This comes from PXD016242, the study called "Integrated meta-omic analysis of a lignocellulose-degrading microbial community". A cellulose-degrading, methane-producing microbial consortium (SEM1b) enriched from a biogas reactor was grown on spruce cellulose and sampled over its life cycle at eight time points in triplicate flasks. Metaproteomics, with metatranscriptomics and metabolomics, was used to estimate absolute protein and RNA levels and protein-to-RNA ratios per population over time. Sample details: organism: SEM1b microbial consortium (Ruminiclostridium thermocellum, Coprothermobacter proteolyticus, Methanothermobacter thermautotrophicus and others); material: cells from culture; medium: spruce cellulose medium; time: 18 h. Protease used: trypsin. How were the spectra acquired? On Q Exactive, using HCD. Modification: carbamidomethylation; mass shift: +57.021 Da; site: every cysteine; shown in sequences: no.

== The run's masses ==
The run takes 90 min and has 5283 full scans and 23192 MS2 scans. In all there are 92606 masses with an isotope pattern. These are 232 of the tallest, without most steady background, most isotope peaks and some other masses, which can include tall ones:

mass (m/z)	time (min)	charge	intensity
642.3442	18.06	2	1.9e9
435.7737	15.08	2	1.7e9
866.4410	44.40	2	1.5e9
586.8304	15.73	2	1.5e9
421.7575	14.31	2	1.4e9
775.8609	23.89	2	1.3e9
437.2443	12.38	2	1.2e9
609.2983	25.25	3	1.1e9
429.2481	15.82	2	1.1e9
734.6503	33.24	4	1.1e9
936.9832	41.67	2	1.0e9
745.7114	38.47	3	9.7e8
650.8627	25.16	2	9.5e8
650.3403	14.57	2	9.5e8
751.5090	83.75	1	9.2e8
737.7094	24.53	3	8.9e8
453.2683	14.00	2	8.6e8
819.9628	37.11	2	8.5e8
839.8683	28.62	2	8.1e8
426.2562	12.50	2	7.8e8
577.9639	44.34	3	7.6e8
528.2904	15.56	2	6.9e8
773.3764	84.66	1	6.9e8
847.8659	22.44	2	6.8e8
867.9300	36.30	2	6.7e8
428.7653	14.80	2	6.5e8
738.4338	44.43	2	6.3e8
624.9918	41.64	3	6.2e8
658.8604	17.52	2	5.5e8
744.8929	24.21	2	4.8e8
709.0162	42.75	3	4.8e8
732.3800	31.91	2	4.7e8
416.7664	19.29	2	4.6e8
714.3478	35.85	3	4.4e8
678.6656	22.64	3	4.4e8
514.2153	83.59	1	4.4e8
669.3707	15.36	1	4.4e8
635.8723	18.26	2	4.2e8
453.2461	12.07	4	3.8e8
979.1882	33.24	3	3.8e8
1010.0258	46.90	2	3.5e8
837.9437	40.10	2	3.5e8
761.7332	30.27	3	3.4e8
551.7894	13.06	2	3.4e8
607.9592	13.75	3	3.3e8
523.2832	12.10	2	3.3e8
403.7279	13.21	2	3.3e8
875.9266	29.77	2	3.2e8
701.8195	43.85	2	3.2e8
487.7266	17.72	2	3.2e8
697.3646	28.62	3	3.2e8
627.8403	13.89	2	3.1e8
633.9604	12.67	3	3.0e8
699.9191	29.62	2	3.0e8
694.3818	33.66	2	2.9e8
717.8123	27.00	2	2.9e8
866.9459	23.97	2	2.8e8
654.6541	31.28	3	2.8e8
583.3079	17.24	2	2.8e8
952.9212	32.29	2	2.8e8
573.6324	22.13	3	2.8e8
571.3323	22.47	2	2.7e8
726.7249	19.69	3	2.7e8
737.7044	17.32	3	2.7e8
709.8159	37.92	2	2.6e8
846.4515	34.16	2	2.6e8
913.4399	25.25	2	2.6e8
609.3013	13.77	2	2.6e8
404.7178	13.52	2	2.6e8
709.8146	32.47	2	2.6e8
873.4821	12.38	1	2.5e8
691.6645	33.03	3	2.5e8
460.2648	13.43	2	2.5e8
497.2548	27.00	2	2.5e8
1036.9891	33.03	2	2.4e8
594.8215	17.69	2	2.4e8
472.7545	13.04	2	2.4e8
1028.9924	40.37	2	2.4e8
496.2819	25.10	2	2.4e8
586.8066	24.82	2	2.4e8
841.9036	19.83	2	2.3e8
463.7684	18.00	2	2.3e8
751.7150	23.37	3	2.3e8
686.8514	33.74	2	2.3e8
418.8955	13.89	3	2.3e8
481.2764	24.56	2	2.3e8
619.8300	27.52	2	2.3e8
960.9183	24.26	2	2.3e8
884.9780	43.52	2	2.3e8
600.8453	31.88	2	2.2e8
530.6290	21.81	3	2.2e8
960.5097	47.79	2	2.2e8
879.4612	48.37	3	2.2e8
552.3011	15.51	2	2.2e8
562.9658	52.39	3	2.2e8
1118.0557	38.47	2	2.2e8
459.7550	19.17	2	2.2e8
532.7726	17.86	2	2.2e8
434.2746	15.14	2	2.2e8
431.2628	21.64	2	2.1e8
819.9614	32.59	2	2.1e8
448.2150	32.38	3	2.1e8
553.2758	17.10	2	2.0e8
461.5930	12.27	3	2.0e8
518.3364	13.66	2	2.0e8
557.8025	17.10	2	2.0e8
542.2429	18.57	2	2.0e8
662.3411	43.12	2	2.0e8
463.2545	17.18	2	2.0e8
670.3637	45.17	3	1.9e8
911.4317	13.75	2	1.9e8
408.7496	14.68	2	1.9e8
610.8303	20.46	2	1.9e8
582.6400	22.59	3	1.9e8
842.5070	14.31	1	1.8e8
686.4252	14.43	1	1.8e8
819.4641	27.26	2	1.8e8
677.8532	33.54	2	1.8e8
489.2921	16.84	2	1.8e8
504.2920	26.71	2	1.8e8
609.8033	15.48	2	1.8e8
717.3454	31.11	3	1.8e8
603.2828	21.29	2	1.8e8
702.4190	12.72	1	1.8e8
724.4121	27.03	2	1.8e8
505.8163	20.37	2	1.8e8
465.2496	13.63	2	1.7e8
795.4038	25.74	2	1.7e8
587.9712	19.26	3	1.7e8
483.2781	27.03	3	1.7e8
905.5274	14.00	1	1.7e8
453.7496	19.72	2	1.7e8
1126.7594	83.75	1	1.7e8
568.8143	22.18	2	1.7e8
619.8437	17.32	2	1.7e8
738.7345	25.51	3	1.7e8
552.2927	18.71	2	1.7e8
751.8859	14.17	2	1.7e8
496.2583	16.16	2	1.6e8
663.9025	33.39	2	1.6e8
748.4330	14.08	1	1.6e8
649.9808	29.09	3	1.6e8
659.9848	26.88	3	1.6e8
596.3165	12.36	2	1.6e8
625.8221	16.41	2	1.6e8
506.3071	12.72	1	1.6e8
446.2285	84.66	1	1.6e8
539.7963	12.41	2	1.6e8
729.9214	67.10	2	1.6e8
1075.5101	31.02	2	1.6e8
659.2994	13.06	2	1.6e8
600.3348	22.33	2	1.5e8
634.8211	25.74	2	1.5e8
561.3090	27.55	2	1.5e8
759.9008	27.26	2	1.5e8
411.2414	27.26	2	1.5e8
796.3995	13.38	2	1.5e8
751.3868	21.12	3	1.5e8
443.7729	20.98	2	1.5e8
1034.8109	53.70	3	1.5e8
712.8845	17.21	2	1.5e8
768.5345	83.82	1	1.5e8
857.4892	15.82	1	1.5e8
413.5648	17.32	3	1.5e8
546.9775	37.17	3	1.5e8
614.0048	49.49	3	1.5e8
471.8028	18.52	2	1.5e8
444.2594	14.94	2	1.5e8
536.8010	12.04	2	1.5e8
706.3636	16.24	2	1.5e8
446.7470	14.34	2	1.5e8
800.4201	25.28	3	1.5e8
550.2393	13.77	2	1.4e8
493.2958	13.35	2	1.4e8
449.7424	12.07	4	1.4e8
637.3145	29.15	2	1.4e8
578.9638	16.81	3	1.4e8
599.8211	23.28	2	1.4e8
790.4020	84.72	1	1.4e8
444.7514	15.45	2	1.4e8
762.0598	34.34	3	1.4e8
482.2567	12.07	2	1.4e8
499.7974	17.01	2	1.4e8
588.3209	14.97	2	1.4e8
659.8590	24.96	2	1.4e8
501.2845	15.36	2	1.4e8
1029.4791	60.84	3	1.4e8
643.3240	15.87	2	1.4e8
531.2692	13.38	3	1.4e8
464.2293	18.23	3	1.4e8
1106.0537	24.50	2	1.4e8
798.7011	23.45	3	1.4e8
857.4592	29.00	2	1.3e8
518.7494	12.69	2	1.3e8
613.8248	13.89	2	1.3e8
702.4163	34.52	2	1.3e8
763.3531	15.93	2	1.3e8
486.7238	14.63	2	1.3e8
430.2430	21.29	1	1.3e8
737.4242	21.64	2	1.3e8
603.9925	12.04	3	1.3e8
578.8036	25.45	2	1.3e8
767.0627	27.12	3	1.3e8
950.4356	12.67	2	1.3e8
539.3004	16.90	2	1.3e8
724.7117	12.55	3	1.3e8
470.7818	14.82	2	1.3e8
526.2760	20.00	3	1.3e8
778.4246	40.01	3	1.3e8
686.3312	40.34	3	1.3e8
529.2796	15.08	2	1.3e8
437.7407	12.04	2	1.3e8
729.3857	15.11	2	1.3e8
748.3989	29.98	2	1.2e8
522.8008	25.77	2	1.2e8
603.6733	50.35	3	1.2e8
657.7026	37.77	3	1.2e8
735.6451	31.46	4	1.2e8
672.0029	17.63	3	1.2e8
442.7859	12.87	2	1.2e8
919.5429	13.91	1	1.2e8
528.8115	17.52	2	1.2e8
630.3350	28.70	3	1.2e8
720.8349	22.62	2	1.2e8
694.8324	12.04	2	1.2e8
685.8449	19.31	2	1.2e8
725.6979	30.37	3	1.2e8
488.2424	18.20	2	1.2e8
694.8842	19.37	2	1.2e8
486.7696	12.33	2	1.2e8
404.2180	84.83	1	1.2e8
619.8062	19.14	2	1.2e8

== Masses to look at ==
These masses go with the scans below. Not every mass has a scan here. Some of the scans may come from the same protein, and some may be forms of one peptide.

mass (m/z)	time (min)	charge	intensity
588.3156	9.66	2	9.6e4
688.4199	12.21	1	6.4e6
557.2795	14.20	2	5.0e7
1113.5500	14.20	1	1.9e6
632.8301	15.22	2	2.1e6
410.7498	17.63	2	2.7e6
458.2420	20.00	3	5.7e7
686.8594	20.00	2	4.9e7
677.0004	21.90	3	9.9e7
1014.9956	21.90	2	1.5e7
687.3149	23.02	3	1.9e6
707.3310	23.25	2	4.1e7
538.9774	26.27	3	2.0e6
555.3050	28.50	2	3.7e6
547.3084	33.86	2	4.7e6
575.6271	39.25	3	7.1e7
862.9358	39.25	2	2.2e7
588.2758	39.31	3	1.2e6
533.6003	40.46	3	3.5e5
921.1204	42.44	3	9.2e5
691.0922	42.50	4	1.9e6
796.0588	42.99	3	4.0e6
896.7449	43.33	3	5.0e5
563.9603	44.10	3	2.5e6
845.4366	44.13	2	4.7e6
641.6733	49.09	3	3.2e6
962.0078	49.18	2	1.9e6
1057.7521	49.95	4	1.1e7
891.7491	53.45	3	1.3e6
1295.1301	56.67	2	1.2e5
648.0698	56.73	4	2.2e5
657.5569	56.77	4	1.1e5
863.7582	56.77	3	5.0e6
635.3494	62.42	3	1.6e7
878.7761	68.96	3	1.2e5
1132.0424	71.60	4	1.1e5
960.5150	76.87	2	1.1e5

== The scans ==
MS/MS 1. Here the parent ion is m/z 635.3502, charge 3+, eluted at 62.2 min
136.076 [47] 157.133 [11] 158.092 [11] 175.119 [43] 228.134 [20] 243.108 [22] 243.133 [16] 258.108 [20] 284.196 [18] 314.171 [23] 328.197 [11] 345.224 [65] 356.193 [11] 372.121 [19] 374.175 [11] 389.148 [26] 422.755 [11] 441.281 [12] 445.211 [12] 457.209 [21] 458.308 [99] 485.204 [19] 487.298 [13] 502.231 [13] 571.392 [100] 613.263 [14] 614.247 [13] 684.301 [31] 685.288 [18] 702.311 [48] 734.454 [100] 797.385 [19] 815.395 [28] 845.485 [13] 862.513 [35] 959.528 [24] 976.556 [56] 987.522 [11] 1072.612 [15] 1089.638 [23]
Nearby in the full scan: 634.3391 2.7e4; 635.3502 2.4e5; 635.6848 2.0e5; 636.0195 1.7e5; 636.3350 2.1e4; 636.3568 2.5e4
Peptide candidates: not identified

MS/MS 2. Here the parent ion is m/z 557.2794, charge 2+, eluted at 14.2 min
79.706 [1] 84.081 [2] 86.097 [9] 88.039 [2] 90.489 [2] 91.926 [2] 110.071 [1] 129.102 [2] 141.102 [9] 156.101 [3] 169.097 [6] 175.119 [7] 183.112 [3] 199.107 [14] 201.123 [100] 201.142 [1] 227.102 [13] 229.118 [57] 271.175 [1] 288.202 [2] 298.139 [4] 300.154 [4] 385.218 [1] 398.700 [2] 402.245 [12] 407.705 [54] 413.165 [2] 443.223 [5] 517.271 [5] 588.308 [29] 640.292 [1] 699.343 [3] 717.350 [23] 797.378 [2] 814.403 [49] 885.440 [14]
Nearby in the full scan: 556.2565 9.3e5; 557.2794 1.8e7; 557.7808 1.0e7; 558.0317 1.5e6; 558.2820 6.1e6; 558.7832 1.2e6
Peptide candidates:
1) DIAPEADNLR (very strong)
Protein: Xylose isomerase (xylA2, L7VN56, Thermoclostridium stercorarium)
Fragment ions:
* 201.123 = a(2)
* 229.118 = b(2)
* 407.705 = y(7)^2
* 814.403 = y(7)
* 588.308 = y(5)
* 717.350 = y(6)
* 885.440 = y(8)
* 199.107 = int(PE-28)
* 227.102 = int(PE)
* 402.245 = y(3)
* 86.097 = immonium L/I
* 141.102 = int(AP-28)
* 175.119 = y(1)
* 169.097 = int(AP)
* 517.271 = y(4)
* 443.223 = y(8)^2
* 300.154 = b(3)
* 298.139 = int(APE)
* 699.343 = y(6)-18
* 398.700 = y(7)-18^2
* 88.039 = a(1)
* 797.378 = y(7)-17
* 288.202 = y(2)
* 413.165 = int(PEAD)
* 271.175 = y(2)-17
* 640.292 = int(PEADNL)
* 385.218 = y(3)-17

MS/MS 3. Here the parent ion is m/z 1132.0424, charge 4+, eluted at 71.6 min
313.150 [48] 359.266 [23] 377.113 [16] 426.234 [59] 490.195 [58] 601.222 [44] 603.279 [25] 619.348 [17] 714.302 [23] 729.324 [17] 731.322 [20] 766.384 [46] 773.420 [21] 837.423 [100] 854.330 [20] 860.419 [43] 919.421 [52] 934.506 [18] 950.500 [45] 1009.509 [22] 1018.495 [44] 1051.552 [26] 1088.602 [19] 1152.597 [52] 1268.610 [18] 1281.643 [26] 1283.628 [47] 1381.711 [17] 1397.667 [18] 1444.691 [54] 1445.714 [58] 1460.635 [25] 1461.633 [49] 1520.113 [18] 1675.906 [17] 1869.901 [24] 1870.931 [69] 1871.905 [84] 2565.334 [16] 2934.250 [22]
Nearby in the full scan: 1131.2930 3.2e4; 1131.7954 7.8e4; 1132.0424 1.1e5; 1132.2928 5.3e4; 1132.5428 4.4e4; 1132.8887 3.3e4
Peptide candidates:
1) IHDMLGSIDANQGDLLLGWDTDQFPTNIYETTLAM[Oxidation]MEVIK (strong)
Protein: Xylose isomerase (xylA2, L7VN56, Thermoclostridium stercorarium)
Fragment ions:
* 837.423 = y(7)
* 1871.905 = b(34)-17^2
* 426.234 = int(PTNI)
* 1444.691 = y(12)
* 1152.597 = y(10)
* 313.150 = int(PTN)
* 766.384 = y(6)
* 950.500 = y(8)
* 1281.643 = y(11)
* 1051.552 = y(9)
* 359.266 = y(3)
* 773.420 = y(7)-64
* 1088.602 = y(10)-64
* 619.348 = y(5)

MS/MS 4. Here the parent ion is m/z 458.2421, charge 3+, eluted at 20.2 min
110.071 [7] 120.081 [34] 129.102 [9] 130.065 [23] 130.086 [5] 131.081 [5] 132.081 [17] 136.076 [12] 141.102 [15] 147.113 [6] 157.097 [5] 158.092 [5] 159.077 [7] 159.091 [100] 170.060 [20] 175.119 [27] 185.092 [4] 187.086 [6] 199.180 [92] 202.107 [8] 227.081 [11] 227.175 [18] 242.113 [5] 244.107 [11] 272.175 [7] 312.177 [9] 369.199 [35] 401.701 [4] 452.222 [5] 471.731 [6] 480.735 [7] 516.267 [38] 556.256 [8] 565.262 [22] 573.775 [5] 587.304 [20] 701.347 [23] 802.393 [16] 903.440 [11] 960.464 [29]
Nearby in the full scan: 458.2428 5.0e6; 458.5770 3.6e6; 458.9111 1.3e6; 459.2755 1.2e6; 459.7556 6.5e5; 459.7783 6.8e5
Peptide candidates:
1) LLWGTTNAFGHR (very strong)
Protein: Xylose isomerase (xylA2, L7VN56, Thermoclostridium stercorarium)
Fragment ions:
* 159.091 = immonium W
* 199.180 = a(2)
* 516.267 = y(4)
* 369.199 = y(3)
* 120.081 = immonium F
* 960.464 = y(9)
* 175.119 = y(1)
* 701.347 = y(6)
* 565.262 = y(10)-17^2
* 587.304 = y(5)
* 227.175 = b(2)
* 802.393 = y(7)
* 903.440 = y(8)
* 244.107 = int(WG)
* 312.177 = y(2)
* 159.077 = int(GT)
* 480.735 = y(9)^2
* 110.071 = immonium H
* 471.731 = y(9)-18^2
* 452.222 = y(8)^2
* 131.081 = int(GT-28)
* 158.092 = y(1)-17
* 573.775 = y(10)^2
* 401.701 = y(7)^2

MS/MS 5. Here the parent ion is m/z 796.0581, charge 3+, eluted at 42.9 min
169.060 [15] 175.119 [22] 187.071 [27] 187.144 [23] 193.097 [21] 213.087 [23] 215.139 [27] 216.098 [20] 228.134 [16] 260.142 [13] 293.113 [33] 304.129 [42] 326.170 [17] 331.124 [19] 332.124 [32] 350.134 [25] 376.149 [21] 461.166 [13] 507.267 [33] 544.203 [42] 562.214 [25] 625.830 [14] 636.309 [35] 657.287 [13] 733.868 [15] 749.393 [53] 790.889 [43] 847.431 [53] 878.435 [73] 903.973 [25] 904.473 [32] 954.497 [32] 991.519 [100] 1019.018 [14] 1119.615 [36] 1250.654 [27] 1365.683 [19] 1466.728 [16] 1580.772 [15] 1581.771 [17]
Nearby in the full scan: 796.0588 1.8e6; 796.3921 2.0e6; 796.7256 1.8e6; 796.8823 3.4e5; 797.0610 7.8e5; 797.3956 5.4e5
Peptide candidates: unidentified

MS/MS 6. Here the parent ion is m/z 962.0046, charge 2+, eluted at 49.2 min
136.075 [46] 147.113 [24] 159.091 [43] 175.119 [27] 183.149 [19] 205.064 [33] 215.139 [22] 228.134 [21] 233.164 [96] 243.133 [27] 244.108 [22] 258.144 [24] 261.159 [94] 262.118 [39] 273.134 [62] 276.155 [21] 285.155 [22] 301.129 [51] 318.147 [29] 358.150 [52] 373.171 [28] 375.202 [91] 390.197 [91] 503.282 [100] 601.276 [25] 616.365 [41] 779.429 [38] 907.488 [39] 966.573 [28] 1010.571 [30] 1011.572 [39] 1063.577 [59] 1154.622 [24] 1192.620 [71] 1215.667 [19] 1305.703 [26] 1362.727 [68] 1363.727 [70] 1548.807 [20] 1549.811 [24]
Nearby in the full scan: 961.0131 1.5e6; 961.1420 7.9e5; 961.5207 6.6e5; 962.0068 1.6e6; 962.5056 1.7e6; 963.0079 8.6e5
Peptide candidates:
1) LFNWGIEGVQYIINEK (very strong)
Protein: Extracellular solute-binding protein, family 1 (Cst_c02430, L7VKI9, Thermoclostridium stercorarium)
Fragment ions:
* 503.282 = y(4)
* 233.164 = a(2)
* 261.159 = b(2)
* 390.197 = y(3)
* 375.202 = b(3)
* 1192.620 = y(10)
* 1363.727 = y(12) M+1
* 1362.727 = y(12)
* 273.134 = int(NW-28)
* 1063.577 = y(9)
* 358.150 = int(NWG)
* 301.129 = int(NW)
* 136.075 = immonium Y
* 159.091 = immonium W
* 616.365 = y(5)
* 262.118 = int(FN)
* 907.488 = y(7)
* 779.429 = y(6)
* 373.171 = y(3)-17
* 243.133 = int(IE)
* 1305.703 = y(11)
* 601.276 = b(5)-17
* 258.144 = y(2)-18
* 147.113 = y(1)
* 1549.811 = y(13) M+1
* 215.139 = int(IE-28)
* 244.108 = int(WG)
* 285.155 = int(GVQ)
* 276.155 = y(2)
* 228.134 = int(VQ)
* 1548.807 = y(13)

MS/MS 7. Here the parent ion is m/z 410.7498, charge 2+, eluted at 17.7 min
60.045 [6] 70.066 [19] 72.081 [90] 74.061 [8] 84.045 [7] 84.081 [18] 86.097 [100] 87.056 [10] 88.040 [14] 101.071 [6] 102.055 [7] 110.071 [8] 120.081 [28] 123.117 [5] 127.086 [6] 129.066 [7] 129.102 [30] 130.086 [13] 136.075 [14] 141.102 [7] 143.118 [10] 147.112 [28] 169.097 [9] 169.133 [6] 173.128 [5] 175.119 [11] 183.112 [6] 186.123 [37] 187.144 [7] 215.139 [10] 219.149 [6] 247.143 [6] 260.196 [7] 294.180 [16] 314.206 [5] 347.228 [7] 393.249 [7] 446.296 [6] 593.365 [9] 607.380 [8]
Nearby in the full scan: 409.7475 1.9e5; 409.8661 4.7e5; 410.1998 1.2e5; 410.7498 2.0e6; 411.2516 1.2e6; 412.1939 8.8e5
Peptide candidates:
1) AGVFVSIK (very strong)
Protein: Extradiol ring-cleavage dioxygenase, class III protein, subunit B (Cst_c00140, L7VJZ9, Thermoclostridium stercorarium)
Fragment ions:
* 86.097 = immonium L/I
* 72.081 = immonium V
* 129.102 = y(1)-18
* 147.112 = y(1)
* 120.081 = immonium F
* 84.081 = immonium K-17
* 130.086 = y(1)-17
* 215.139 = y(4)-17^2
* 593.365 = y(5)
* 260.196 = y(2)
* 347.228 = y(3)
* 129.066 = b(2)
* 60.045 = immonium S
* 219.149 = int(VF-28)
* 247.143 = int(VF)
* 101.071 = a(2)
* 446.296 = y(4)

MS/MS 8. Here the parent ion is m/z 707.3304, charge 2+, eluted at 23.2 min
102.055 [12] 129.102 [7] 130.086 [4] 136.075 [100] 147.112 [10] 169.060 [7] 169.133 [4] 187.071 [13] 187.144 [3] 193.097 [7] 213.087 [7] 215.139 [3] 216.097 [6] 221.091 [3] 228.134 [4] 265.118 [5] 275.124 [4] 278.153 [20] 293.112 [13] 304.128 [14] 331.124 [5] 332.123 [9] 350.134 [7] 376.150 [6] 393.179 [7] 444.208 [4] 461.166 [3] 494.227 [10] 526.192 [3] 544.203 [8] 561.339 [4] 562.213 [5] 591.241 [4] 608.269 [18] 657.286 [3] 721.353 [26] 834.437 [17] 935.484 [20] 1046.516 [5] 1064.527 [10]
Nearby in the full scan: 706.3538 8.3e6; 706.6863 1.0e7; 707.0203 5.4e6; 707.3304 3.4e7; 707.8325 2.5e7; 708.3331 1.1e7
Peptide candidates:
1) EGYETLLNTDMK (very strong)
Protein: Xylose isomerase (xylA2, L7VN56, Thermoclostridium stercorarium)
Fragment ions:
* 136.075 = immonium Y
* 721.353 = y(6)
* 935.484 = y(8)
* 278.153 = y(2)
* 608.269 = y(5)
* 834.437 = y(7)
* 187.071 = b(2)
* 293.112 = int(YE)
* 102.055 = a(1)
* 147.112 = y(1)
* 1064.527 = y(9)
* 494.227 = y(4)
* 332.123 = b(3)-18
* 350.134 = b(3)
* 169.060 = b(2)-18
* 393.179 = y(3)
* 129.102 = y(1)-18
* 193.097 = int(GY-28)
* 376.150 = y(3)-17
* 216.097 = int(NT)
* 331.124 = int(NTD)
* 265.118 = int(YE-28)
* 562.213 = b(5)-18
* 1046.516 = y(9)-18
* 130.086 = y(1)-17
* 444.208 = int(LNTD)
* 591.241 = y(5)-17
* 228.134 = int(LN)
* 215.139 = int(TL)
* 221.091 = int(GY)
* 461.166 = b(4)-18
* 187.144 = int(TL-28)

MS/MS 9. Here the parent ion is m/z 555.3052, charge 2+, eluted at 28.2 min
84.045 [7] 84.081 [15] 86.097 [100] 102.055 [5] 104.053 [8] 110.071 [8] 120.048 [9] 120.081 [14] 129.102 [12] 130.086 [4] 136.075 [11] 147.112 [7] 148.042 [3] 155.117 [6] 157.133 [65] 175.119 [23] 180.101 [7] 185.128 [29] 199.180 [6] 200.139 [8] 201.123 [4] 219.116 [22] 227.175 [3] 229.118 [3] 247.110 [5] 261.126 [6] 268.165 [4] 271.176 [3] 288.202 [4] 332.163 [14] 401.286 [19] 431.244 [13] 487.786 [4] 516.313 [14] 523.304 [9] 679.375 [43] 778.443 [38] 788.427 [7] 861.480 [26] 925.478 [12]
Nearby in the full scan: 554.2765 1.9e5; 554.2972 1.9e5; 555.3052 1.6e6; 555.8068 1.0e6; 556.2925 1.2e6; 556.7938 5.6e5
Peptide candidates:
1) ALM[Oxidation]VYDLIR (very strong)
Protein: Extracellular solute-binding protein, family 1 (Cst_c02430, L7VKI9, Thermoclostridium stercorarium)
Fragment ions:
* 86.097 = immonium L/I
* 157.133 = a(2)
* 679.375 = y(5)
* 778.443 = y(6)
* 185.128 = b(2)
* 861.480 = y(7)-64
* 175.119 = y(1)
* 219.116 = int(M[Oxidation]V-28)
* 401.286 = y(3)
* 332.163 = b(3)
* 516.313 = y(4)
* 925.478 = y(7)
* 136.075 = immonium Y
* 523.304 = parent-64^2
* 104.053 = immonium M
* 199.180 = int(LI-28)
* 261.126 = int(LM[Oxidation])
* 247.110 = int(M[Oxidation]V)
* 288.202 = y(2)
* 201.123 = int(DL-28)
* 268.165 = b(3)-64
* 227.175 = int(LI)
* 271.176 = y(2)-17
* 229.118 = int(DL)

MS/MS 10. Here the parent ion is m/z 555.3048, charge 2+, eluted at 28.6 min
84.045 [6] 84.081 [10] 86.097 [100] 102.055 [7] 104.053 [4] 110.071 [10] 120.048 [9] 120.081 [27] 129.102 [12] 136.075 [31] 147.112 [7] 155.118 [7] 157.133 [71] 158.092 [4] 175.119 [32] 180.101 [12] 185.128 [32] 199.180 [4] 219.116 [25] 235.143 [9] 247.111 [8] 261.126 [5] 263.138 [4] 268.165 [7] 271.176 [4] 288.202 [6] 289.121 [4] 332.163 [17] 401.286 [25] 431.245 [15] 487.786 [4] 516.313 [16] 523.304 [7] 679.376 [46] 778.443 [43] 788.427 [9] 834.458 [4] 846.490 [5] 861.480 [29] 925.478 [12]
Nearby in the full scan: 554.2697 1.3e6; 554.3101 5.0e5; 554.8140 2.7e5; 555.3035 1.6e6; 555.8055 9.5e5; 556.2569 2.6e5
Same precursor as scan 9 and at about the same time. Shared peaks include that scan's b(3), y(1), y(2), y(3), y(4), y(5), y(6) and y(7).
Peptide candidates:
1) ALM[Oxidation]VYDLIR (very strong)
Protein: Extracellular solute-binding protein, family 1 (Cst_c02430, L7VKI9, Thermoclostridium stercorarium)
Fragment ions:
* 86.097 = immonium L/I
* 157.133 = a(2)
* 679.376 = y(5)
* 778.443 = y(6)
* 185.128 = b(2)
* 175.119 = y(1)
* 136.075 = immonium Y
* 861.480 = y(7)-64
* 401.286 = y(3)
* 219.116 = int(M[Oxidation]V-28)
* 332.163 = b(3)
* 516.313 = y(4)
* 925.478 = y(7)
* 235.143 = int(VY-28)
* 247.111 = int(M[Oxidation]V)
* 523.304 = parent-64^2
* 268.165 = b(3)-64
* 288.202 = y(2)
* 261.126 = int(LM[Oxidation])
* 263.138 = int(VY)
* 104.053 = immonium M
* 158.092 = y(1)-17
* 271.176 = y(2)-17

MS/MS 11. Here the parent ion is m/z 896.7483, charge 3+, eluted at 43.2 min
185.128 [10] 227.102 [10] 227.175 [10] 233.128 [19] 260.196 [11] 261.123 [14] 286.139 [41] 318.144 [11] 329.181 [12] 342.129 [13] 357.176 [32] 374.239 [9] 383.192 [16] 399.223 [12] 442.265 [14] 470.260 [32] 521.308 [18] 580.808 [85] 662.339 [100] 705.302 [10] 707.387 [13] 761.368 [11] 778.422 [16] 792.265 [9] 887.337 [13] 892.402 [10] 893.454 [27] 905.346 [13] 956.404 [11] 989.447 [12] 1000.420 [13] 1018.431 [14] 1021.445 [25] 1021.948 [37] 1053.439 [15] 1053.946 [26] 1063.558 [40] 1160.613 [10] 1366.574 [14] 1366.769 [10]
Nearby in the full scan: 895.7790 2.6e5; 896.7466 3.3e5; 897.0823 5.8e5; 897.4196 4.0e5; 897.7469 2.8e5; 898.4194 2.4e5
Peptide candidates:
1) GDIIAIPEDMYSQWINHGFM[Dioxidation]YR (weak)
Protein: Extracellular solute-binding protein, family 1 (Cst_c02430, L7VKI9, Thermoclostridium stercorarium), if the peptide is right
Fragment ions:
* 286.139 = b(3)
* 470.260 = b(5)
* 1053.946 = y(16)^2 M+1
* 1053.439 = y(16)^2
* 442.265 = a(5)
* 399.223 = b(4)
* 956.404 = y(7)
* 705.302 = y(5)

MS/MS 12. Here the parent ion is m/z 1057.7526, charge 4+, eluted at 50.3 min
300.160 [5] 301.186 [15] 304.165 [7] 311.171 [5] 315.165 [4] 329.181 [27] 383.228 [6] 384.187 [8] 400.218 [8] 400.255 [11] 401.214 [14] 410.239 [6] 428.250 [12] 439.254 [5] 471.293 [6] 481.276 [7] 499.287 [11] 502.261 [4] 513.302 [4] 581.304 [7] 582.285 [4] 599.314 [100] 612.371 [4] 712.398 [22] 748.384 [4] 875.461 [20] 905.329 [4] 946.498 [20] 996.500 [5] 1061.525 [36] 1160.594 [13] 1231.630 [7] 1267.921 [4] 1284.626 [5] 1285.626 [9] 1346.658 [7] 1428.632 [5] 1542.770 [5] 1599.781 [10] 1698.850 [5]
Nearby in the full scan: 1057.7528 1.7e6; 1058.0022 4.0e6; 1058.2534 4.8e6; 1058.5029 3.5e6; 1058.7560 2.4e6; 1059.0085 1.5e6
Peptide candidates: not identified

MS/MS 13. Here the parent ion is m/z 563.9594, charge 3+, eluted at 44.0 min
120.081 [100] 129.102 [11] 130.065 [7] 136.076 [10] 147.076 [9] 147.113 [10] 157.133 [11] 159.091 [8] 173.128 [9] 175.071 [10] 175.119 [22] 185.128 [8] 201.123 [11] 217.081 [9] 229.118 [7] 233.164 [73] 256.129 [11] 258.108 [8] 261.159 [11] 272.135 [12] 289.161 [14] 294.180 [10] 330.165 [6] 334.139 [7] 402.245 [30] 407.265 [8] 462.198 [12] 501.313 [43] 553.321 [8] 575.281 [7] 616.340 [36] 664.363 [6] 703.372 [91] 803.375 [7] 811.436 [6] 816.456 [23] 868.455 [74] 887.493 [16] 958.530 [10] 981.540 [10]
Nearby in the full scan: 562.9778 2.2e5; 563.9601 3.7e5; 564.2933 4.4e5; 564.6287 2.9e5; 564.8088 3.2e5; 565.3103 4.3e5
Peptide candidates:
1) SSVESELAALSDVINR (very strong)
Protein: Extracellular solute-binding protein, family 1 (Cst_c02430, L7VKI9, Thermoclostridium stercorarium)
Fragment ions:
* 703.372 = y(6)
* 501.313 = y(4)
* 616.340 = y(5)
* 402.245 = y(3)
* 816.456 = y(7)
* 175.119 = y(1)
* 887.493 = y(8)
* 289.161 = y(2)
* 272.135 = y(2)-17
* 201.123 = int(LS)
* 256.129 = b(3)-18
* 157.133 = int(LA-28)
* 175.071 = b(2)
* 958.530 = y(9)
* 147.076 = a(2)
* 173.128 = int(LS-28)
* 217.081 = int(ES)
* 185.128 = int(LA)
* 803.375 = b(8)
* 229.118 = int(VE)
* 330.165 = int(SEL)

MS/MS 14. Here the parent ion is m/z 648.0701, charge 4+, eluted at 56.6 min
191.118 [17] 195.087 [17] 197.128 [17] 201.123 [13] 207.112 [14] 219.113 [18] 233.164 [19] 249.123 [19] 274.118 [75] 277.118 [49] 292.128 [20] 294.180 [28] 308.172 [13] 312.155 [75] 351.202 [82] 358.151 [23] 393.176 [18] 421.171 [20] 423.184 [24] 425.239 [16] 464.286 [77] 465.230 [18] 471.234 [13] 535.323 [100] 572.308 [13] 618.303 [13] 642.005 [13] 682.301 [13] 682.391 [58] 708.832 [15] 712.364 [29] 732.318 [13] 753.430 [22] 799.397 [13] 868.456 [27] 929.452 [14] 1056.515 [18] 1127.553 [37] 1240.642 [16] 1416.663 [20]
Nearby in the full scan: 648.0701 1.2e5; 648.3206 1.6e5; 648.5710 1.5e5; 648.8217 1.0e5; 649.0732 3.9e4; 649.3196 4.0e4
Peptide candidates:
1) GSFEPVDLFYGHIAGMDAFALGFK (very strong)
Protein: Xylose isomerase (xylA2, L7VN56, Thermoclostridium stercorarium)
Fragment ions:
* 535.323 = y(5)
* 351.202 = y(3)
* 464.286 = y(4)
* 312.155 = int(PVD)
* 274.118 = b(3)-18
* 682.391 = y(6)
* 277.118 = int(FE)
* 1127.553 = y(11)
* 294.180 = y(2)
* 868.456 = y(8)
* 358.151 = int(YGH)
* 753.430 = y(7)
* 292.128 = b(3)
* 421.171 = b(4)
* 249.123 = int(FE-28)
* 1056.515 = y(10)
* 393.176 = a(4)
* 219.113 = int(AF)
* 195.087 = int(GH)
* 191.118 = int(AF-28)
* 197.128 = int(PV)
* 425.239 = int(PVDL)
* 1240.642 = y(12)
* 572.308 = int(PVDLF)
* 732.318 = b(7)
* 308.172 = int(GHI)
* 799.397 = y(15)^2
* 471.234 = int(YGHI)

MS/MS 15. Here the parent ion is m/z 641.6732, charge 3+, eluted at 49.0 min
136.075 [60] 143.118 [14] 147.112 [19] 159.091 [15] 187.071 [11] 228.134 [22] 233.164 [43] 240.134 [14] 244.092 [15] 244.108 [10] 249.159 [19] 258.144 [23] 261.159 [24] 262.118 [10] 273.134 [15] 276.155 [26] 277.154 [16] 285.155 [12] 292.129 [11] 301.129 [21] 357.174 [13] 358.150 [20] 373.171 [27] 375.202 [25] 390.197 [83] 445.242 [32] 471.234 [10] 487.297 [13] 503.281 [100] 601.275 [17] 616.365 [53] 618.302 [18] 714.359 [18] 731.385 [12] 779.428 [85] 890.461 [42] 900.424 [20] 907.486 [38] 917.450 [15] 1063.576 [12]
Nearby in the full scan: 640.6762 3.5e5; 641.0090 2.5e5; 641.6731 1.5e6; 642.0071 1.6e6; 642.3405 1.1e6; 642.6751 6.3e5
The same neutral mass as scan 6, at another charge and at about the same time. Recurring here: that scan's y(1), y(2), y(3), y(4), y(5), y(6), y(7) and y(9).
Peptide candidates:
1) LFNWGIEGVQYIINEK (very strong)
Protein: Extracellular solute-binding protein, family 1 (Cst_c02430, L7VKI9, Thermoclostridium stercorarium)
Fragment ions:
* 503.281 = y(4)
* 779.428 = y(6)
* 390.197 = y(3)
* 136.075 = immonium Y
* 616.365 = y(5)
* 233.164 = a(2)
* 890.461 = y(7)-17
* 907.486 = y(7)
* 445.242 = y(7)-18^2
* 373.171 = y(3)-17
* 276.155 = y(2)
* 375.202 = b(3)
* 261.159 = b(2)
* 258.144 = y(2)-18
* 228.134 = int(VQ)
* 301.129 = int(NW)
* 358.150 = int(NWG)
* 900.424 = b(8)-17
* 249.159 = int(YI-28)
* 147.112 = y(1)
* 618.302 = b(5)
* 714.359 = b(6)-17
* 601.275 = b(5)-17
* 277.154 = int(YI)
* 159.091 = immonium W
* 244.092 = int(NE)
* 273.134 = int(NW-28)
* 917.450 = b(8)
* 357.174 = int(INE)
* 1063.576 = y(9)
* 285.155 = int(GVQ)
* 731.385 = b(6)
* 292.129 = int(QY)
* 187.071 = int(EG)
* 262.118 = int(FN)
* 244.108 = int(WG)
* 471.234 = int(NWGI)

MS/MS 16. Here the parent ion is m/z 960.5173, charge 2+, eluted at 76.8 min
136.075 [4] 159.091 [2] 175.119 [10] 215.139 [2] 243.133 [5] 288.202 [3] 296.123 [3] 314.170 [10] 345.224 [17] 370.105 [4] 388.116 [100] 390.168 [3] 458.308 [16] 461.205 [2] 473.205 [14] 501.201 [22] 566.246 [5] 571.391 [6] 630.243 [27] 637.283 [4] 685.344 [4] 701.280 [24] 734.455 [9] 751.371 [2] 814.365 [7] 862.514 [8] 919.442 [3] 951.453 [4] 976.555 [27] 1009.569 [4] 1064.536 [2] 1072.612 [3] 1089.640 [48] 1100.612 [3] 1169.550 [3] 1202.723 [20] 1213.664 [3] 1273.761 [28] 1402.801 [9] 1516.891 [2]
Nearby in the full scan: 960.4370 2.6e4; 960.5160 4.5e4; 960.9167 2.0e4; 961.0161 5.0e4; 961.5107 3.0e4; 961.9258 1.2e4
Peptide candidates:
1) QEM[Oxidation]LEAILNQYILGVR[Methyl] (weak)
Protein: Xylose isomerase (xylA2, L7VN56, Thermoclostridium stercorarium), if the peptide is right
Fragment ions:
* 388.116 = b(3)-17
* 1089.640 = y(9)
* 1273.761 = y(11)
* 976.555 = y(8)
* 630.243 = b(5)-17
* 701.280 = b(6)-17
* 501.201 = b(4)-17
* 1202.723 = y(10)
* 345.224 = y(3)
* 458.308 = y(4)
* 314.170 = int(LEA)
* 1402.801 = y(12)
* 734.455 = y(6)
* 862.514 = y(7)
* 814.365 = b(7)-17
* 571.391 = y(5)
* 243.133 = int(LE)
* 136.075 = immonium Y
* 390.168 = int(EM[Oxidation]L)
* 1072.612 = y(9)-17
* 288.202 = y(2)
* 1169.550 = b(10)-17
* 461.205 = int(M[Oxidation]LEA)
* 215.139 = int(LE-28)

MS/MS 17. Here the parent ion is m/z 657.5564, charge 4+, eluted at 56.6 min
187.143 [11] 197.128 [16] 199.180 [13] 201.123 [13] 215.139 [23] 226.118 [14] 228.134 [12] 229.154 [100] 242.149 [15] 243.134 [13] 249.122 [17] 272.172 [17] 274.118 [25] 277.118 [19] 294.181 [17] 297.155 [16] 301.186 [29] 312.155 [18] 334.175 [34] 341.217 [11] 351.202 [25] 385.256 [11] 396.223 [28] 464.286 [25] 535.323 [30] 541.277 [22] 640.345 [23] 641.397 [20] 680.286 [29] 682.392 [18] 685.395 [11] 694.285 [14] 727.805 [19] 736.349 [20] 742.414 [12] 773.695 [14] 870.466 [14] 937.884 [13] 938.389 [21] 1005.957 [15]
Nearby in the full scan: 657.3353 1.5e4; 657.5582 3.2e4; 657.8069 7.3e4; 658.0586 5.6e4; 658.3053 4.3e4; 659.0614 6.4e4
Peptide candidates:
1) GSFEPVDLFYGHIAGMDAFALGFK with a potassium ion in place of a proton (+37.956 Da) (unlocalised) (weak)
Protein: Xylose isomerase (xylA2, L7VN56, Thermoclostridium stercorarium), if the peptide is right
Fragment ions:
* 334.175 = y(3)-17
* 535.323 = y(5)
* 351.202 = y(3)
* 274.118 = b(3)-18
* 464.286 = y(4)
* 736.349 = y(20)^3
* 682.392 = y(6)
* 294.181 = y(2)
* 1005.957 = y(18)^2
* 242.149 = int(IAG)
* 694.285 = b(12)^2

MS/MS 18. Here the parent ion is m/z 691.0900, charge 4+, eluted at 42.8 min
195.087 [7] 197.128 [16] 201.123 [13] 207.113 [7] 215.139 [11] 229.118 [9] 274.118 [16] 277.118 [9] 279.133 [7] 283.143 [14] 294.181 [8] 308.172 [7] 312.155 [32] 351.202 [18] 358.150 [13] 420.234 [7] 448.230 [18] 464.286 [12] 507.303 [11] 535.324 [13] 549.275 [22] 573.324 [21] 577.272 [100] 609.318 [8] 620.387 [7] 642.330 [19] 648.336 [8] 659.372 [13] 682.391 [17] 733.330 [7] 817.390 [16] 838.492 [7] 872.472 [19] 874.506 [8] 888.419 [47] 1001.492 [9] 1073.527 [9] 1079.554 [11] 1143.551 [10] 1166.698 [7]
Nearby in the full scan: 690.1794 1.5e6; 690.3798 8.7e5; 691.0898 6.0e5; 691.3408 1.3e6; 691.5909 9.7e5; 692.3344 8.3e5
Relative to scan 14, this peptide measures about 172.08 Da heavier. Shared peaks include scan 14's y(2), y(3), y(4), y(5) and y(6).
Peptide candidates:
1) RGSFEPVDLFYGHIAGM[Oxidation]DAFALGFK (strong)
Protein: Xylose isomerase (xylA2, L7VN56, Thermoclostridium stercorarium)
Fragment ions:
* 577.272 = b(5)
* 888.419 = b(8)
* 312.155 = int(PVD)
* 549.275 = a(5)
* 448.230 = b(4)
* 351.202 = y(3)
* 682.391 = y(6)
* 197.128 = int(PV)
* 358.150 = int(YGH)
* 201.123 = int(DL-28)
* 535.324 = y(5)
* 464.286 = y(4)
* 1079.554 = y(11)-64
* 1143.551 = y(11)
* 229.118 = int(DL)
* 277.118 = int(FE)
* 294.181 = y(2)
* 195.087 = int(GH)
* 308.172 = int(GHI)
* 420.234 = a(4)

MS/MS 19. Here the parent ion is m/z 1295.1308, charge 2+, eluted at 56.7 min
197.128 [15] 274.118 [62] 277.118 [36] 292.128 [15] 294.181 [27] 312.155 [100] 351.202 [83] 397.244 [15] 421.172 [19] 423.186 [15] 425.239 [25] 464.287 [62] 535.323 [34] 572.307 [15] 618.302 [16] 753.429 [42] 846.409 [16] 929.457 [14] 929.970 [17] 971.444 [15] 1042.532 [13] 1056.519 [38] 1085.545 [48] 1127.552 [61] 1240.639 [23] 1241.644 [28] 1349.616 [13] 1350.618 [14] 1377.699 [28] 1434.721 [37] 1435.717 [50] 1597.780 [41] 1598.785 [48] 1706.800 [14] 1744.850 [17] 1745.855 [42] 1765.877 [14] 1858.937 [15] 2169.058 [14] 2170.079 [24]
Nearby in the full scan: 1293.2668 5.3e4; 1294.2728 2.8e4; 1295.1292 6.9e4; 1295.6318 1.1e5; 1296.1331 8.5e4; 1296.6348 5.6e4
The same neutral mass as scan 14, in a different charge state and at about the same time. The peaks in common include scan 14's y(2), y(3), y(4), y(5), y(7), y(10), y(11) and y(12).
Peptide candidates:
1) GSFEPVDLFYGHIAGMDAFALGFK (very strong)
Protein: Xylose isomerase (xylA2, L7VN56, Thermoclostridium stercorarium)
Fragment ions:
* 312.155 = int(PVD)
* 351.202 = y(3)
* 464.287 = y(4)
* 274.118 = b(3)-18
* 1127.552 = y(11)
* 1435.717 = y(14) M+1
* 1598.785 = y(15) M+1
* 753.429 = y(7)
* 1597.780 = y(15)
* 1056.519 = y(10)
* 1434.721 = y(14)
* 277.118 = int(FE)
* 535.323 = y(5)
* 1241.644 = y(12) M+1
* 1377.699 = y(13)
* 294.181 = y(2)
* 425.239 = int(PVDL)
* 1240.639 = y(12)
* 421.172 = b(4)
* 1744.850 = y(16)
* 292.128 = b(3)
* 572.307 = int(PVDLF)
* 197.128 = int(PV)
* 1350.618 = b(12) M+1
* 1349.616 = b(12)

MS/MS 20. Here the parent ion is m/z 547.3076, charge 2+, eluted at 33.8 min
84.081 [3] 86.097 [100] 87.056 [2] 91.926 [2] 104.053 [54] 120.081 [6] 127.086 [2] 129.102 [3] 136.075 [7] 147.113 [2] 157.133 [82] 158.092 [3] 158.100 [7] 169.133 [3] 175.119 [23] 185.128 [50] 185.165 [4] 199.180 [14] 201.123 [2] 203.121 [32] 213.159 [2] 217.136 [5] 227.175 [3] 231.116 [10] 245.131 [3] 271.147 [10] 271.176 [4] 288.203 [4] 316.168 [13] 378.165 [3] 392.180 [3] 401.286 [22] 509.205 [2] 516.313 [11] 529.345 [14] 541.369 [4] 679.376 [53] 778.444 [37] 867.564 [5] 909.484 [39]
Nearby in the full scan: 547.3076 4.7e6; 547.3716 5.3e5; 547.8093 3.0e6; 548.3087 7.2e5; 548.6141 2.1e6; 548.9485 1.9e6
Relative to scan 10, this peptide measures about 15.99 Da lighter. Recurring here: scan 10's b(2), y(1), y(2), y(3), y(4), y(5) and y(6). Moved by the same mass: scan 10's b(3) to 316.168, y(7) to 909.484.
Peptide candidates:
1) ALMVYDLIR (very strong)
Protein: Extracellular solute-binding protein, family 1 (Cst_c02430, L7VKI9, Thermoclostridium stercorarium)
Fragment ions:
* 86.097 = immonium L/I
* 157.133 = a(2)
* 104.053 = immonium M
* 679.376 = y(5)
* 185.128 = b(2)
* 909.484 = y(7)
* 778.444 = y(6)
* 203.121 = int(MV-28)
* 175.119 = y(1)
* 401.286 = y(3)
* 199.180 = int(LI-28)
* 316.168 = b(3)
* 516.313 = y(4)
* 231.116 = int(MV)
* 136.075 = immonium Y
* 217.136 = int(LM-28)
* 271.176 = y(2)-17
* 288.203 = y(2)
* 378.165 = int(VYD)
* 227.175 = int(LI)
* 392.180 = int(YDL)
* 245.131 = int(LM)
* 158.092 = y(1)-17
* 509.205 = int(MVYD)

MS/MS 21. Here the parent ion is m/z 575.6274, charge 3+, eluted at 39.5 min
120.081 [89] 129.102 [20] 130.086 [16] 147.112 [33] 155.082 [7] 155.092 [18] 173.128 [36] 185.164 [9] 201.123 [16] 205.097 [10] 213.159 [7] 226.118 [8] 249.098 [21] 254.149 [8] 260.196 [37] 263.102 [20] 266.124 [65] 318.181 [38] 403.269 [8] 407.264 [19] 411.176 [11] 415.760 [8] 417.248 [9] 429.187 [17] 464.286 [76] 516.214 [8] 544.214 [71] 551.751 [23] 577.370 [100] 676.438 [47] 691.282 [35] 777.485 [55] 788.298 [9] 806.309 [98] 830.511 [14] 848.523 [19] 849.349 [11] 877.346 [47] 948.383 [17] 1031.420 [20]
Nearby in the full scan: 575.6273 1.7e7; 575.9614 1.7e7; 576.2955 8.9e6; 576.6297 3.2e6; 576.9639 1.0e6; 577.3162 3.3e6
Peptide candidates:
1) HQYDFDAATVIGFLK (very strong)
Protein: Xylose isomerase (xylA2, L7VN56, Thermoclostridium stercorarium)
Fragment ions:
* 577.370 = y(5)
* 806.309 = b(6)
* 120.081 = immonium F
* 464.286 = y(4)
* 544.214 = b(4)
* 266.124 = b(2)
* 777.485 = y(7)
* 877.346 = b(7)
* 676.438 = y(6)
* 318.181 = int(IGF)
* 260.196 = y(2)
* 173.128 = int(TV-28)
* 691.282 = b(5)
* 147.112 = y(1)
* 249.098 = b(2)-17
* 1031.420 = b(9)-18
* 263.102 = int(DF)
* 129.102 = y(1)-18
* 407.264 = y(3)
* 848.523 = y(8)
* 429.187 = b(3)
* 948.383 = b(8)
* 130.086 = y(1)-17
* 201.123 = int(TV)
* 830.511 = y(8)-18
* 411.176 = b(3)-18
* 849.349 = a(7)
* 205.097 = int(GF)
* 185.164 = int(VI-28)
* 788.298 = b(6)-18
* 417.248 = int(VIGF)
* 516.214 = b(9)-18^2
* 415.760 = y(8)-18^2
* 213.159 = int(VI)

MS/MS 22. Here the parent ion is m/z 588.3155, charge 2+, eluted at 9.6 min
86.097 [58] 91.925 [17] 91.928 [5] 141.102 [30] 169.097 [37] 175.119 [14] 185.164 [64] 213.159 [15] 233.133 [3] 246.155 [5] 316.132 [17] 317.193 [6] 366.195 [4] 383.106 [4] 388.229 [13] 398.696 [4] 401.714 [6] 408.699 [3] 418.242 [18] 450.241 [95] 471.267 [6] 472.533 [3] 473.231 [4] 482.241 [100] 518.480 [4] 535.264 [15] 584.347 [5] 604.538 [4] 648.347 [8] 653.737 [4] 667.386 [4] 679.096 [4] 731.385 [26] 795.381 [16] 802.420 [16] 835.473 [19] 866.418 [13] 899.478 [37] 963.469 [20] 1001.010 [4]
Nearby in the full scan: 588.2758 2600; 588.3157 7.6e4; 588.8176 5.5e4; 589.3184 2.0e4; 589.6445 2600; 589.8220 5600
Peptide candidates:
1) IVPAM[Oxidation]LM[Oxidation]AAAR (very strong)
Protein: Dihydroxy-acid dehydratase (ilvD, F4LUH5, Tepidanaerobacter acetatoxydans)
Fragment ions:
* 482.241 = y(9)^2
* 450.241 = y(9)-64^2
* 185.164 = a(2)
* 86.097 = immonium L/I
* 169.097 = int(PA)
* 899.478 = y(9)-64
* 141.102 = int(PA-28)
* 731.385 = y(7)-64
* 963.469 = y(9)
* 316.132 = int(PAM[Oxidation])
* 802.420 = y(8)-64
* 795.381 = y(7)
* 535.264 = y(5)
* 213.159 = b(2)
* 175.119 = y(1)
* 388.229 = y(4)
* 866.418 = y(8)
* 648.347 = y(6)
* 471.267 = y(5)-64
* 317.193 = y(3)
* 246.155 = y(2)
* 584.347 = y(6)-64

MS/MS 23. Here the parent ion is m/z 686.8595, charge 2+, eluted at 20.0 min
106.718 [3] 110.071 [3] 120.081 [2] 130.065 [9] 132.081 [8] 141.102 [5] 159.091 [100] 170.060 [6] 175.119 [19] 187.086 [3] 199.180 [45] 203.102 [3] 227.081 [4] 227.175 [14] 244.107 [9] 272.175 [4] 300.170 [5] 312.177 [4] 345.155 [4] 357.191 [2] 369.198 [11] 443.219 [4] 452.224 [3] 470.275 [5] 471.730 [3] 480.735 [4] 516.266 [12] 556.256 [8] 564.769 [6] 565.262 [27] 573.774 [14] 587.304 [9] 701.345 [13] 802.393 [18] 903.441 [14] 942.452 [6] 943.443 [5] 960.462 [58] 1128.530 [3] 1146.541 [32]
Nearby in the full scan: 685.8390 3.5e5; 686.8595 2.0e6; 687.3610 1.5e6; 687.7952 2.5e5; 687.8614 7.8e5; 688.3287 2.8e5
Same neutral mass as scan 4, at another charge and at about the same time. Recurring here: scan 4's y(5), y(6), y(7), y(8), y(8)^2, y(9), y(9)^2 and y(10)^2.
Peptide candidates:
1) LLWGTTNAFGHR (very strong)
Protein: Xylose isomerase (xylA2, L7VN56, Thermoclostridium stercorarium)
Fragment ions:
* 159.091 = immonium W
* 960.462 = y(9)
* 199.180 = a(2)
* 1146.541 = y(10)
* 565.262 = y(10)-17^2
* 175.119 = y(1)
* 802.393 = y(7)
* 227.175 = b(2)
* 903.441 = y(8)
* 573.774 = y(10)^2
* 701.345 = y(6)
* 516.266 = y(4)
* 369.198 = y(3)
* 244.107 = int(WG)
* 587.304 = y(5)
* 564.769 = y(10)-18^2
* 942.452 = y(9)-18
* 943.443 = y(9)-17
* 470.275 = b(4)
* 300.170 = int(LW)
* 480.735 = y(9)^2
* 312.177 = y(2)
* 272.175 = int(LW-28)
* 345.155 = int(WGT)
* 443.219 = y(8)-18^2
* 452.224 = y(8)^2
* 1128.530 = y(10)-18
* 110.071 = immonium H
* 203.102 = int(TT)
* 471.730 = y(9)-18^2
* 120.081 = immonium F
* 357.191 = int(LWG)

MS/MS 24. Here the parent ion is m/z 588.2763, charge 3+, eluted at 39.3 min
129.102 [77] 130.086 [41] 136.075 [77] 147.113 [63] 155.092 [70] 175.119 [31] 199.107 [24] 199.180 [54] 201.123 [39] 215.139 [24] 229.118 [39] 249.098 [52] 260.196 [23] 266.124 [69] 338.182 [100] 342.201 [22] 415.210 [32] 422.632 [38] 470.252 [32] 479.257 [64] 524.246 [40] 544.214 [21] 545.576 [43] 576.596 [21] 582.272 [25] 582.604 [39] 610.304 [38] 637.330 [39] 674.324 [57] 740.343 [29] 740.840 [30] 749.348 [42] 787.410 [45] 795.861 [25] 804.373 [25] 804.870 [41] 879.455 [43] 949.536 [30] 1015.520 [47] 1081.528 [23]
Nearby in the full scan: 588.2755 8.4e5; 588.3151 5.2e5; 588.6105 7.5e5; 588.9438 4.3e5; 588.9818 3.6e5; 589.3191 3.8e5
Peptide candidates:
1) HQYDFDAATVIGFLK with a calcium ion in place of two protons (+37.947 Da) (unlocalised) (weak)
Protein: Xylose isomerase (xylA2, L7VN56, Thermoclostridium stercorarium), if the peptide is right
Fragment ions:
* 136.075 = immonium Y
* 129.102 = y(1)-18
* 266.124 = b(2)
* 147.113 = y(1)
* 249.098 = b(2)-17
* 749.348 = y(13)^2
* 804.870 = y(14)-17^2
* 130.086 = y(1)-17
* 582.604 = parent-17^3
* 422.632 = b(6)^2
* 610.304 = y(11)^2
* 740.840 = y(13)-17^2
* 740.343 = y(13)-18^2
* 582.272 = parent-18^3
* 804.373 = y(14)-18^2
* 260.196 = y(2)
* 544.214 = b(4)

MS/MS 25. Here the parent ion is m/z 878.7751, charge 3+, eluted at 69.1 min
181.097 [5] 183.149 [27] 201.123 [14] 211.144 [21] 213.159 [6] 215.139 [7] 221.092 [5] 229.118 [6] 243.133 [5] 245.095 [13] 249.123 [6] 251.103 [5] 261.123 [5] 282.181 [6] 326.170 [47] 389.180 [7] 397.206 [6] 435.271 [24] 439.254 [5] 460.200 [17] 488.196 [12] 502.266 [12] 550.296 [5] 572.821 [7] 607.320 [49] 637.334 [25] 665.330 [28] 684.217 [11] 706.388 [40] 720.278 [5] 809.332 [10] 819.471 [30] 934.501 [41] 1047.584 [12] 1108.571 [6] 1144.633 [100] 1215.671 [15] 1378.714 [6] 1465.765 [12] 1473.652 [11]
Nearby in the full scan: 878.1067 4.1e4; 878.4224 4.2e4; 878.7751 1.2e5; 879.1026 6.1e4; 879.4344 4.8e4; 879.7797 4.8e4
Peptide candidates: unidentified

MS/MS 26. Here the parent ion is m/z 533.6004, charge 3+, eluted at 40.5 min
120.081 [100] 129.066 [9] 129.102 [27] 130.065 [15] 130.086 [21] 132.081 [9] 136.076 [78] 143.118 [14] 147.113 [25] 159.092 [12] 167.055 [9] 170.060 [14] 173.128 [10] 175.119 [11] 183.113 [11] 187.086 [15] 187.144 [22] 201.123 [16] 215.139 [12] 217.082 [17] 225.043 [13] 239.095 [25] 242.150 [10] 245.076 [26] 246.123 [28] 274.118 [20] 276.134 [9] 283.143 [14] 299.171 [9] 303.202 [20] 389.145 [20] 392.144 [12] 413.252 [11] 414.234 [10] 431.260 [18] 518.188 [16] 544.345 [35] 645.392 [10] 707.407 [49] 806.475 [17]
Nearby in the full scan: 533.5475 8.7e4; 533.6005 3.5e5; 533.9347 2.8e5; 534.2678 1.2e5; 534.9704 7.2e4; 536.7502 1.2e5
Peptide candidates:
1) SWDEFQVYLQGVK (very strong)
Protein: Extracellular solute-binding protein, family 1 (Cst_c02430, L7VKI9, Thermoclostridium stercorarium)
Fragment ions:
* 120.081 = immonium F
* 136.076 = immonium Y
* 707.407 = y(6)
* 544.345 = y(5)
* 246.123 = a(2)
* 129.102 = y(1)-18
* 245.076 = int(DE)
* 147.113 = y(1)
* 130.086 = y(1)-17
* 303.202 = y(3)
* 389.145 = b(3)
* 274.118 = b(2)
* 431.260 = y(4)
* 806.475 = y(7)
* 217.082 = int(DE-28)
* 518.188 = b(4)
* 159.092 = immonium W
* 392.144 = int(DEF)
* 413.252 = y(4)-18
* 414.234 = y(4)-17
* 242.150 = int(LQ)
* 276.134 = int(FQ)
* 299.171 = int(LQG)

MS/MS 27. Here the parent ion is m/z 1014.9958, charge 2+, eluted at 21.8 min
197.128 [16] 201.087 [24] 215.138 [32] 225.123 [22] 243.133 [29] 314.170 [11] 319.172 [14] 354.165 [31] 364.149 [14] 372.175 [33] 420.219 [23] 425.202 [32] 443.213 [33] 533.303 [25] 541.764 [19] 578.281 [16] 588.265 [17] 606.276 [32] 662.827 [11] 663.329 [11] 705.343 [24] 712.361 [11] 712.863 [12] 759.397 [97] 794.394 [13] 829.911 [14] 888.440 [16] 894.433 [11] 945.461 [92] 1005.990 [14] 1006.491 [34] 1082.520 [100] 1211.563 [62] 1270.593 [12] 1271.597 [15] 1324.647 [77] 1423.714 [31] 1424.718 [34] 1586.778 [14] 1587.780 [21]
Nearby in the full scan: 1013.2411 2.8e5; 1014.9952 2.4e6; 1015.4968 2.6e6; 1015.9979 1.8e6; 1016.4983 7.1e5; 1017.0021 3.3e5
Peptide candidates:
1) ELEAYVLEHGEPEITSGR (very strong)
Protein: Xylose isomerase (xylA2, L7VN56, Thermoclostridium stercorarium)
Fragment ions:
* 1082.520 = y(10)
* 759.397 = y(7)
* 945.461 = y(9)
* 1324.647 = y(12)
* 1211.563 = y(11)
* 1424.718 = y(13) M+1
* 1006.491 = parent-17^2
* 443.213 = b(4)
* 372.175 = b(3)
* 425.202 = b(4)-18
* 215.138 = a(2)
* 606.276 = b(5)
* 354.165 = b(3)-18
* 1423.714 = y(13)
* 243.133 = b(2)
* 533.303 = y(5)
* 705.343 = b(6)
* 201.087 = int(EA)
* 420.219 = y(4)
* 225.123 = b(2)-18
* 1587.780 = y(14) M+1
* 541.764 = y(10)^2
* 588.265 = b(5)-18
* 578.281 = a(5)
* 888.440 = y(8)
* 1271.597 = b(11) M+1
* 1586.778 = y(14)
* 1005.990 = parent-18^2
* 319.172 = y(3)
* 364.149 = int(EAY)
* 1270.593 = b(11)
* 712.863 = y(13)^2 M+1
* 314.170 = int(LEA)
* 663.329 = y(12)^2 M+1
* 712.361 = y(13)^2
* 662.827 = y(12)^2

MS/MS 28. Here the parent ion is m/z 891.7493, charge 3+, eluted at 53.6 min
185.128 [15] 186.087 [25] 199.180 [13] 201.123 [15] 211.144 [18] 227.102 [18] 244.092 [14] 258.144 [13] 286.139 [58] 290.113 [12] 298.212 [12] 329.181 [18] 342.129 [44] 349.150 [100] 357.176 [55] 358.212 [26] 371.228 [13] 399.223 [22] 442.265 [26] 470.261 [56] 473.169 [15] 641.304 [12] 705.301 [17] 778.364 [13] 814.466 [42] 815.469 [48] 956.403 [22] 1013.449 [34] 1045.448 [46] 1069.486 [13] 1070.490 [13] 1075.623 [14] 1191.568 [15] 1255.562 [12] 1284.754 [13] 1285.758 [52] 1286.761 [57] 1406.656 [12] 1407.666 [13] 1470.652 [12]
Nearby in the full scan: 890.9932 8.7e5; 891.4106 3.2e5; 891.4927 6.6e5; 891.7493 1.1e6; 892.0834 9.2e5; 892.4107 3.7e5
Peptide candidates:
1) GDIIAIPEDMYSQWINHGFM[Oxidation]YR as its M+1 isotope (very weak)
2) GDIIAIPEDM[Oxidation]YSQWINHGFMYR as its M+1 isotope (very weak)
Too few site-determining ions to place the modification firmly.
Protein: Extracellular solute-binding protein, family 1 (Cst_c02430, L7VKI9, Thermoclostridium stercorarium), if the peptide is right
Fragment ions, assuming the first:
* 286.139 = b(3)
* 470.261 = b(5)
* 1045.448 = y(16)^2
* 1013.449 = y(16)-64^2
* 442.265 = a(5)
* 399.223 = b(4)
* 258.144 = a(3)
* 371.228 = a(4)

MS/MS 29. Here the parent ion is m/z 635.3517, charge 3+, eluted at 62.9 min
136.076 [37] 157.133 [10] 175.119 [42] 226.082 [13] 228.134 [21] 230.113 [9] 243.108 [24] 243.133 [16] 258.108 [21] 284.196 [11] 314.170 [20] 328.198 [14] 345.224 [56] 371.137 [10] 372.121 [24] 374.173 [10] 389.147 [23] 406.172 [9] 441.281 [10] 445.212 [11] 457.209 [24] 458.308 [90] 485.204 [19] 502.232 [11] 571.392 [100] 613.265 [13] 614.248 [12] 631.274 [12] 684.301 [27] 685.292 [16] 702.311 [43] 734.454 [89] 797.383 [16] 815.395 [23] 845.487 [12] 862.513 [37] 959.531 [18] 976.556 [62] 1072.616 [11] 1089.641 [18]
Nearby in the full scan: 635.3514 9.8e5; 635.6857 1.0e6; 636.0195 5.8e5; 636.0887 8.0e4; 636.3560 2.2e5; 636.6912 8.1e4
Peptide candidates: not identified

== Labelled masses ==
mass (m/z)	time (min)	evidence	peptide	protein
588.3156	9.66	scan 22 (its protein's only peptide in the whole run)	IVPAM[Oxidation]LM[Oxidation]AAAR	ilvD (rests on one peptide)
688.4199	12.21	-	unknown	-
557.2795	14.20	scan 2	DIAPEADNLR	xylA2
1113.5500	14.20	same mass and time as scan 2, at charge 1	DIAPEADNLR	xylA2
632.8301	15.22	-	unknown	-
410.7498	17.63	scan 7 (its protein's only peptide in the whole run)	AGVFVSIK	Extradiol ring-cleavage dioxygenase, class III protein, subunit B (L7VJZ9) (rests on one peptide)
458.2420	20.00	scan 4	LLWGTTNAFGHR	xylA2
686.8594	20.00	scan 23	LLWGTTNAFGHR	xylA2
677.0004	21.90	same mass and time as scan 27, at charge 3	ELEAYVLEHGEPEITSGR	xylA2
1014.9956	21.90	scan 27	ELEAYVLEHGEPEITSGR	xylA2
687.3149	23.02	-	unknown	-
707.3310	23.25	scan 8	EGYETLLNTDMK	xylA2
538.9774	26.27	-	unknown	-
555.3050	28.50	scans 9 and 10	ALM[Oxidation]VYDLIR	Extracellular solute-binding protein, family 1 (L7VKI9)
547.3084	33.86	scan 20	ALMVYDLIR	Extracellular solute-binding protein, family 1 (L7VKI9)
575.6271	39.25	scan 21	HQYDFDAATVIGFLK	xylA2
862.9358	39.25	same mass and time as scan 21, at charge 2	HQYDFDAATVIGFLK	xylA2
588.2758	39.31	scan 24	HQYDFDAATVIGFLK, carrying a calcium ion in place of two protons (+37.947 Da) at an undetermined site (only a guess)	xylA2, if the peptide is right
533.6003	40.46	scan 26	SWDEFQVYLQGVK	Extracellular solute-binding protein, family 1 (L7VKI9)
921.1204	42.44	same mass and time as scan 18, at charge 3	RGSFEPVDLFYGHIAGM[Oxidation]DAFALGFK	xylA2
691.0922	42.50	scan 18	RGSFEPVDLFYGHIAGM[Oxidation]DAFALGFK	xylA2
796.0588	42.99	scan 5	unknown	-
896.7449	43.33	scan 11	GDIIAIPEDMYSQWINHGFM[Dioxidation]YR (only a guess)	Extracellular solute-binding protein, family 1 (L7VKI9), if the peptide is right
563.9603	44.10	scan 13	SSVESELAALSDVINR	Extracellular solute-binding protein, family 1 (L7VKI9)
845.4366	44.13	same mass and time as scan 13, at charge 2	SSVESELAALSDVINR	Extracellular solute-binding protein, family 1 (L7VKI9)
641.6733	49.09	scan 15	LFNWGIEGVQYIINEK	Extracellular solute-binding protein, family 1 (L7VKI9)
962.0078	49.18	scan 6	LFNWGIEGVQYIINEK	Extracellular solute-binding protein, family 1 (L7VKI9)
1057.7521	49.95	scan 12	unknown	-
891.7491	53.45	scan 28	GDIIAIPEDMYSQWINHGFM[Oxidation]YR as its M+1 isotope (only a guess)	Extracellular solute-binding protein, family 1 (L7VKI9), if the peptide is right
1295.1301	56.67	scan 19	GSFEPVDLFYGHIAGMDAFALGFK	xylA2
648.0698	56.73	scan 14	GSFEPVDLFYGHIAGMDAFALGFK	xylA2
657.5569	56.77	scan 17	GSFEPVDLFYGHIAGMDAFALGFK, carrying a potassium ion in place of a proton (+37.956 Da) at an undetermined site (only a guess)	xylA2, if the peptide is right
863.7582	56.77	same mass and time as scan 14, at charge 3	GSFEPVDLFYGHIAGMDAFALGFK	xylA2
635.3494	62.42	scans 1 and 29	unknown	-
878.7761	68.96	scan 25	unknown	-
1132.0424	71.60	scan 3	IHDMLGSIDANQGDLLLGWDTDQFPTNIYETTLAM[Oxidation]MEVIK	xylA2
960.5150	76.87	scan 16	QEM[Oxidation]LEAILNQYILGVR[Methyl] (only a guess)	xylA2, if the peptide is right

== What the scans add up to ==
- Scans 2, 3, 4, 8, 14, 18, 19, 21, 23 and 27: 8 peptides of Xylose isomerase (xylA2, L7VN56, Thermoclostridium stercorarium). These scans cover residues 105-114, 138-149, 193-204, 242-256, 289-328, 345-369 and 408-425 of its 441 residues. Scans 16, 17 and 24 may belong here too.
- Scans 6, 9, 10, 13, 15, 20 and 26: 4 peptides of Extracellular solute-binding protein, family 1 (Cst_c02430, L7VKI9, Thermoclostridium stercorarium). These scans cover residues 207-219, 384-392, 400-415 and 480-495 of its 543 residues. Scans 11 and 28 may belong here too.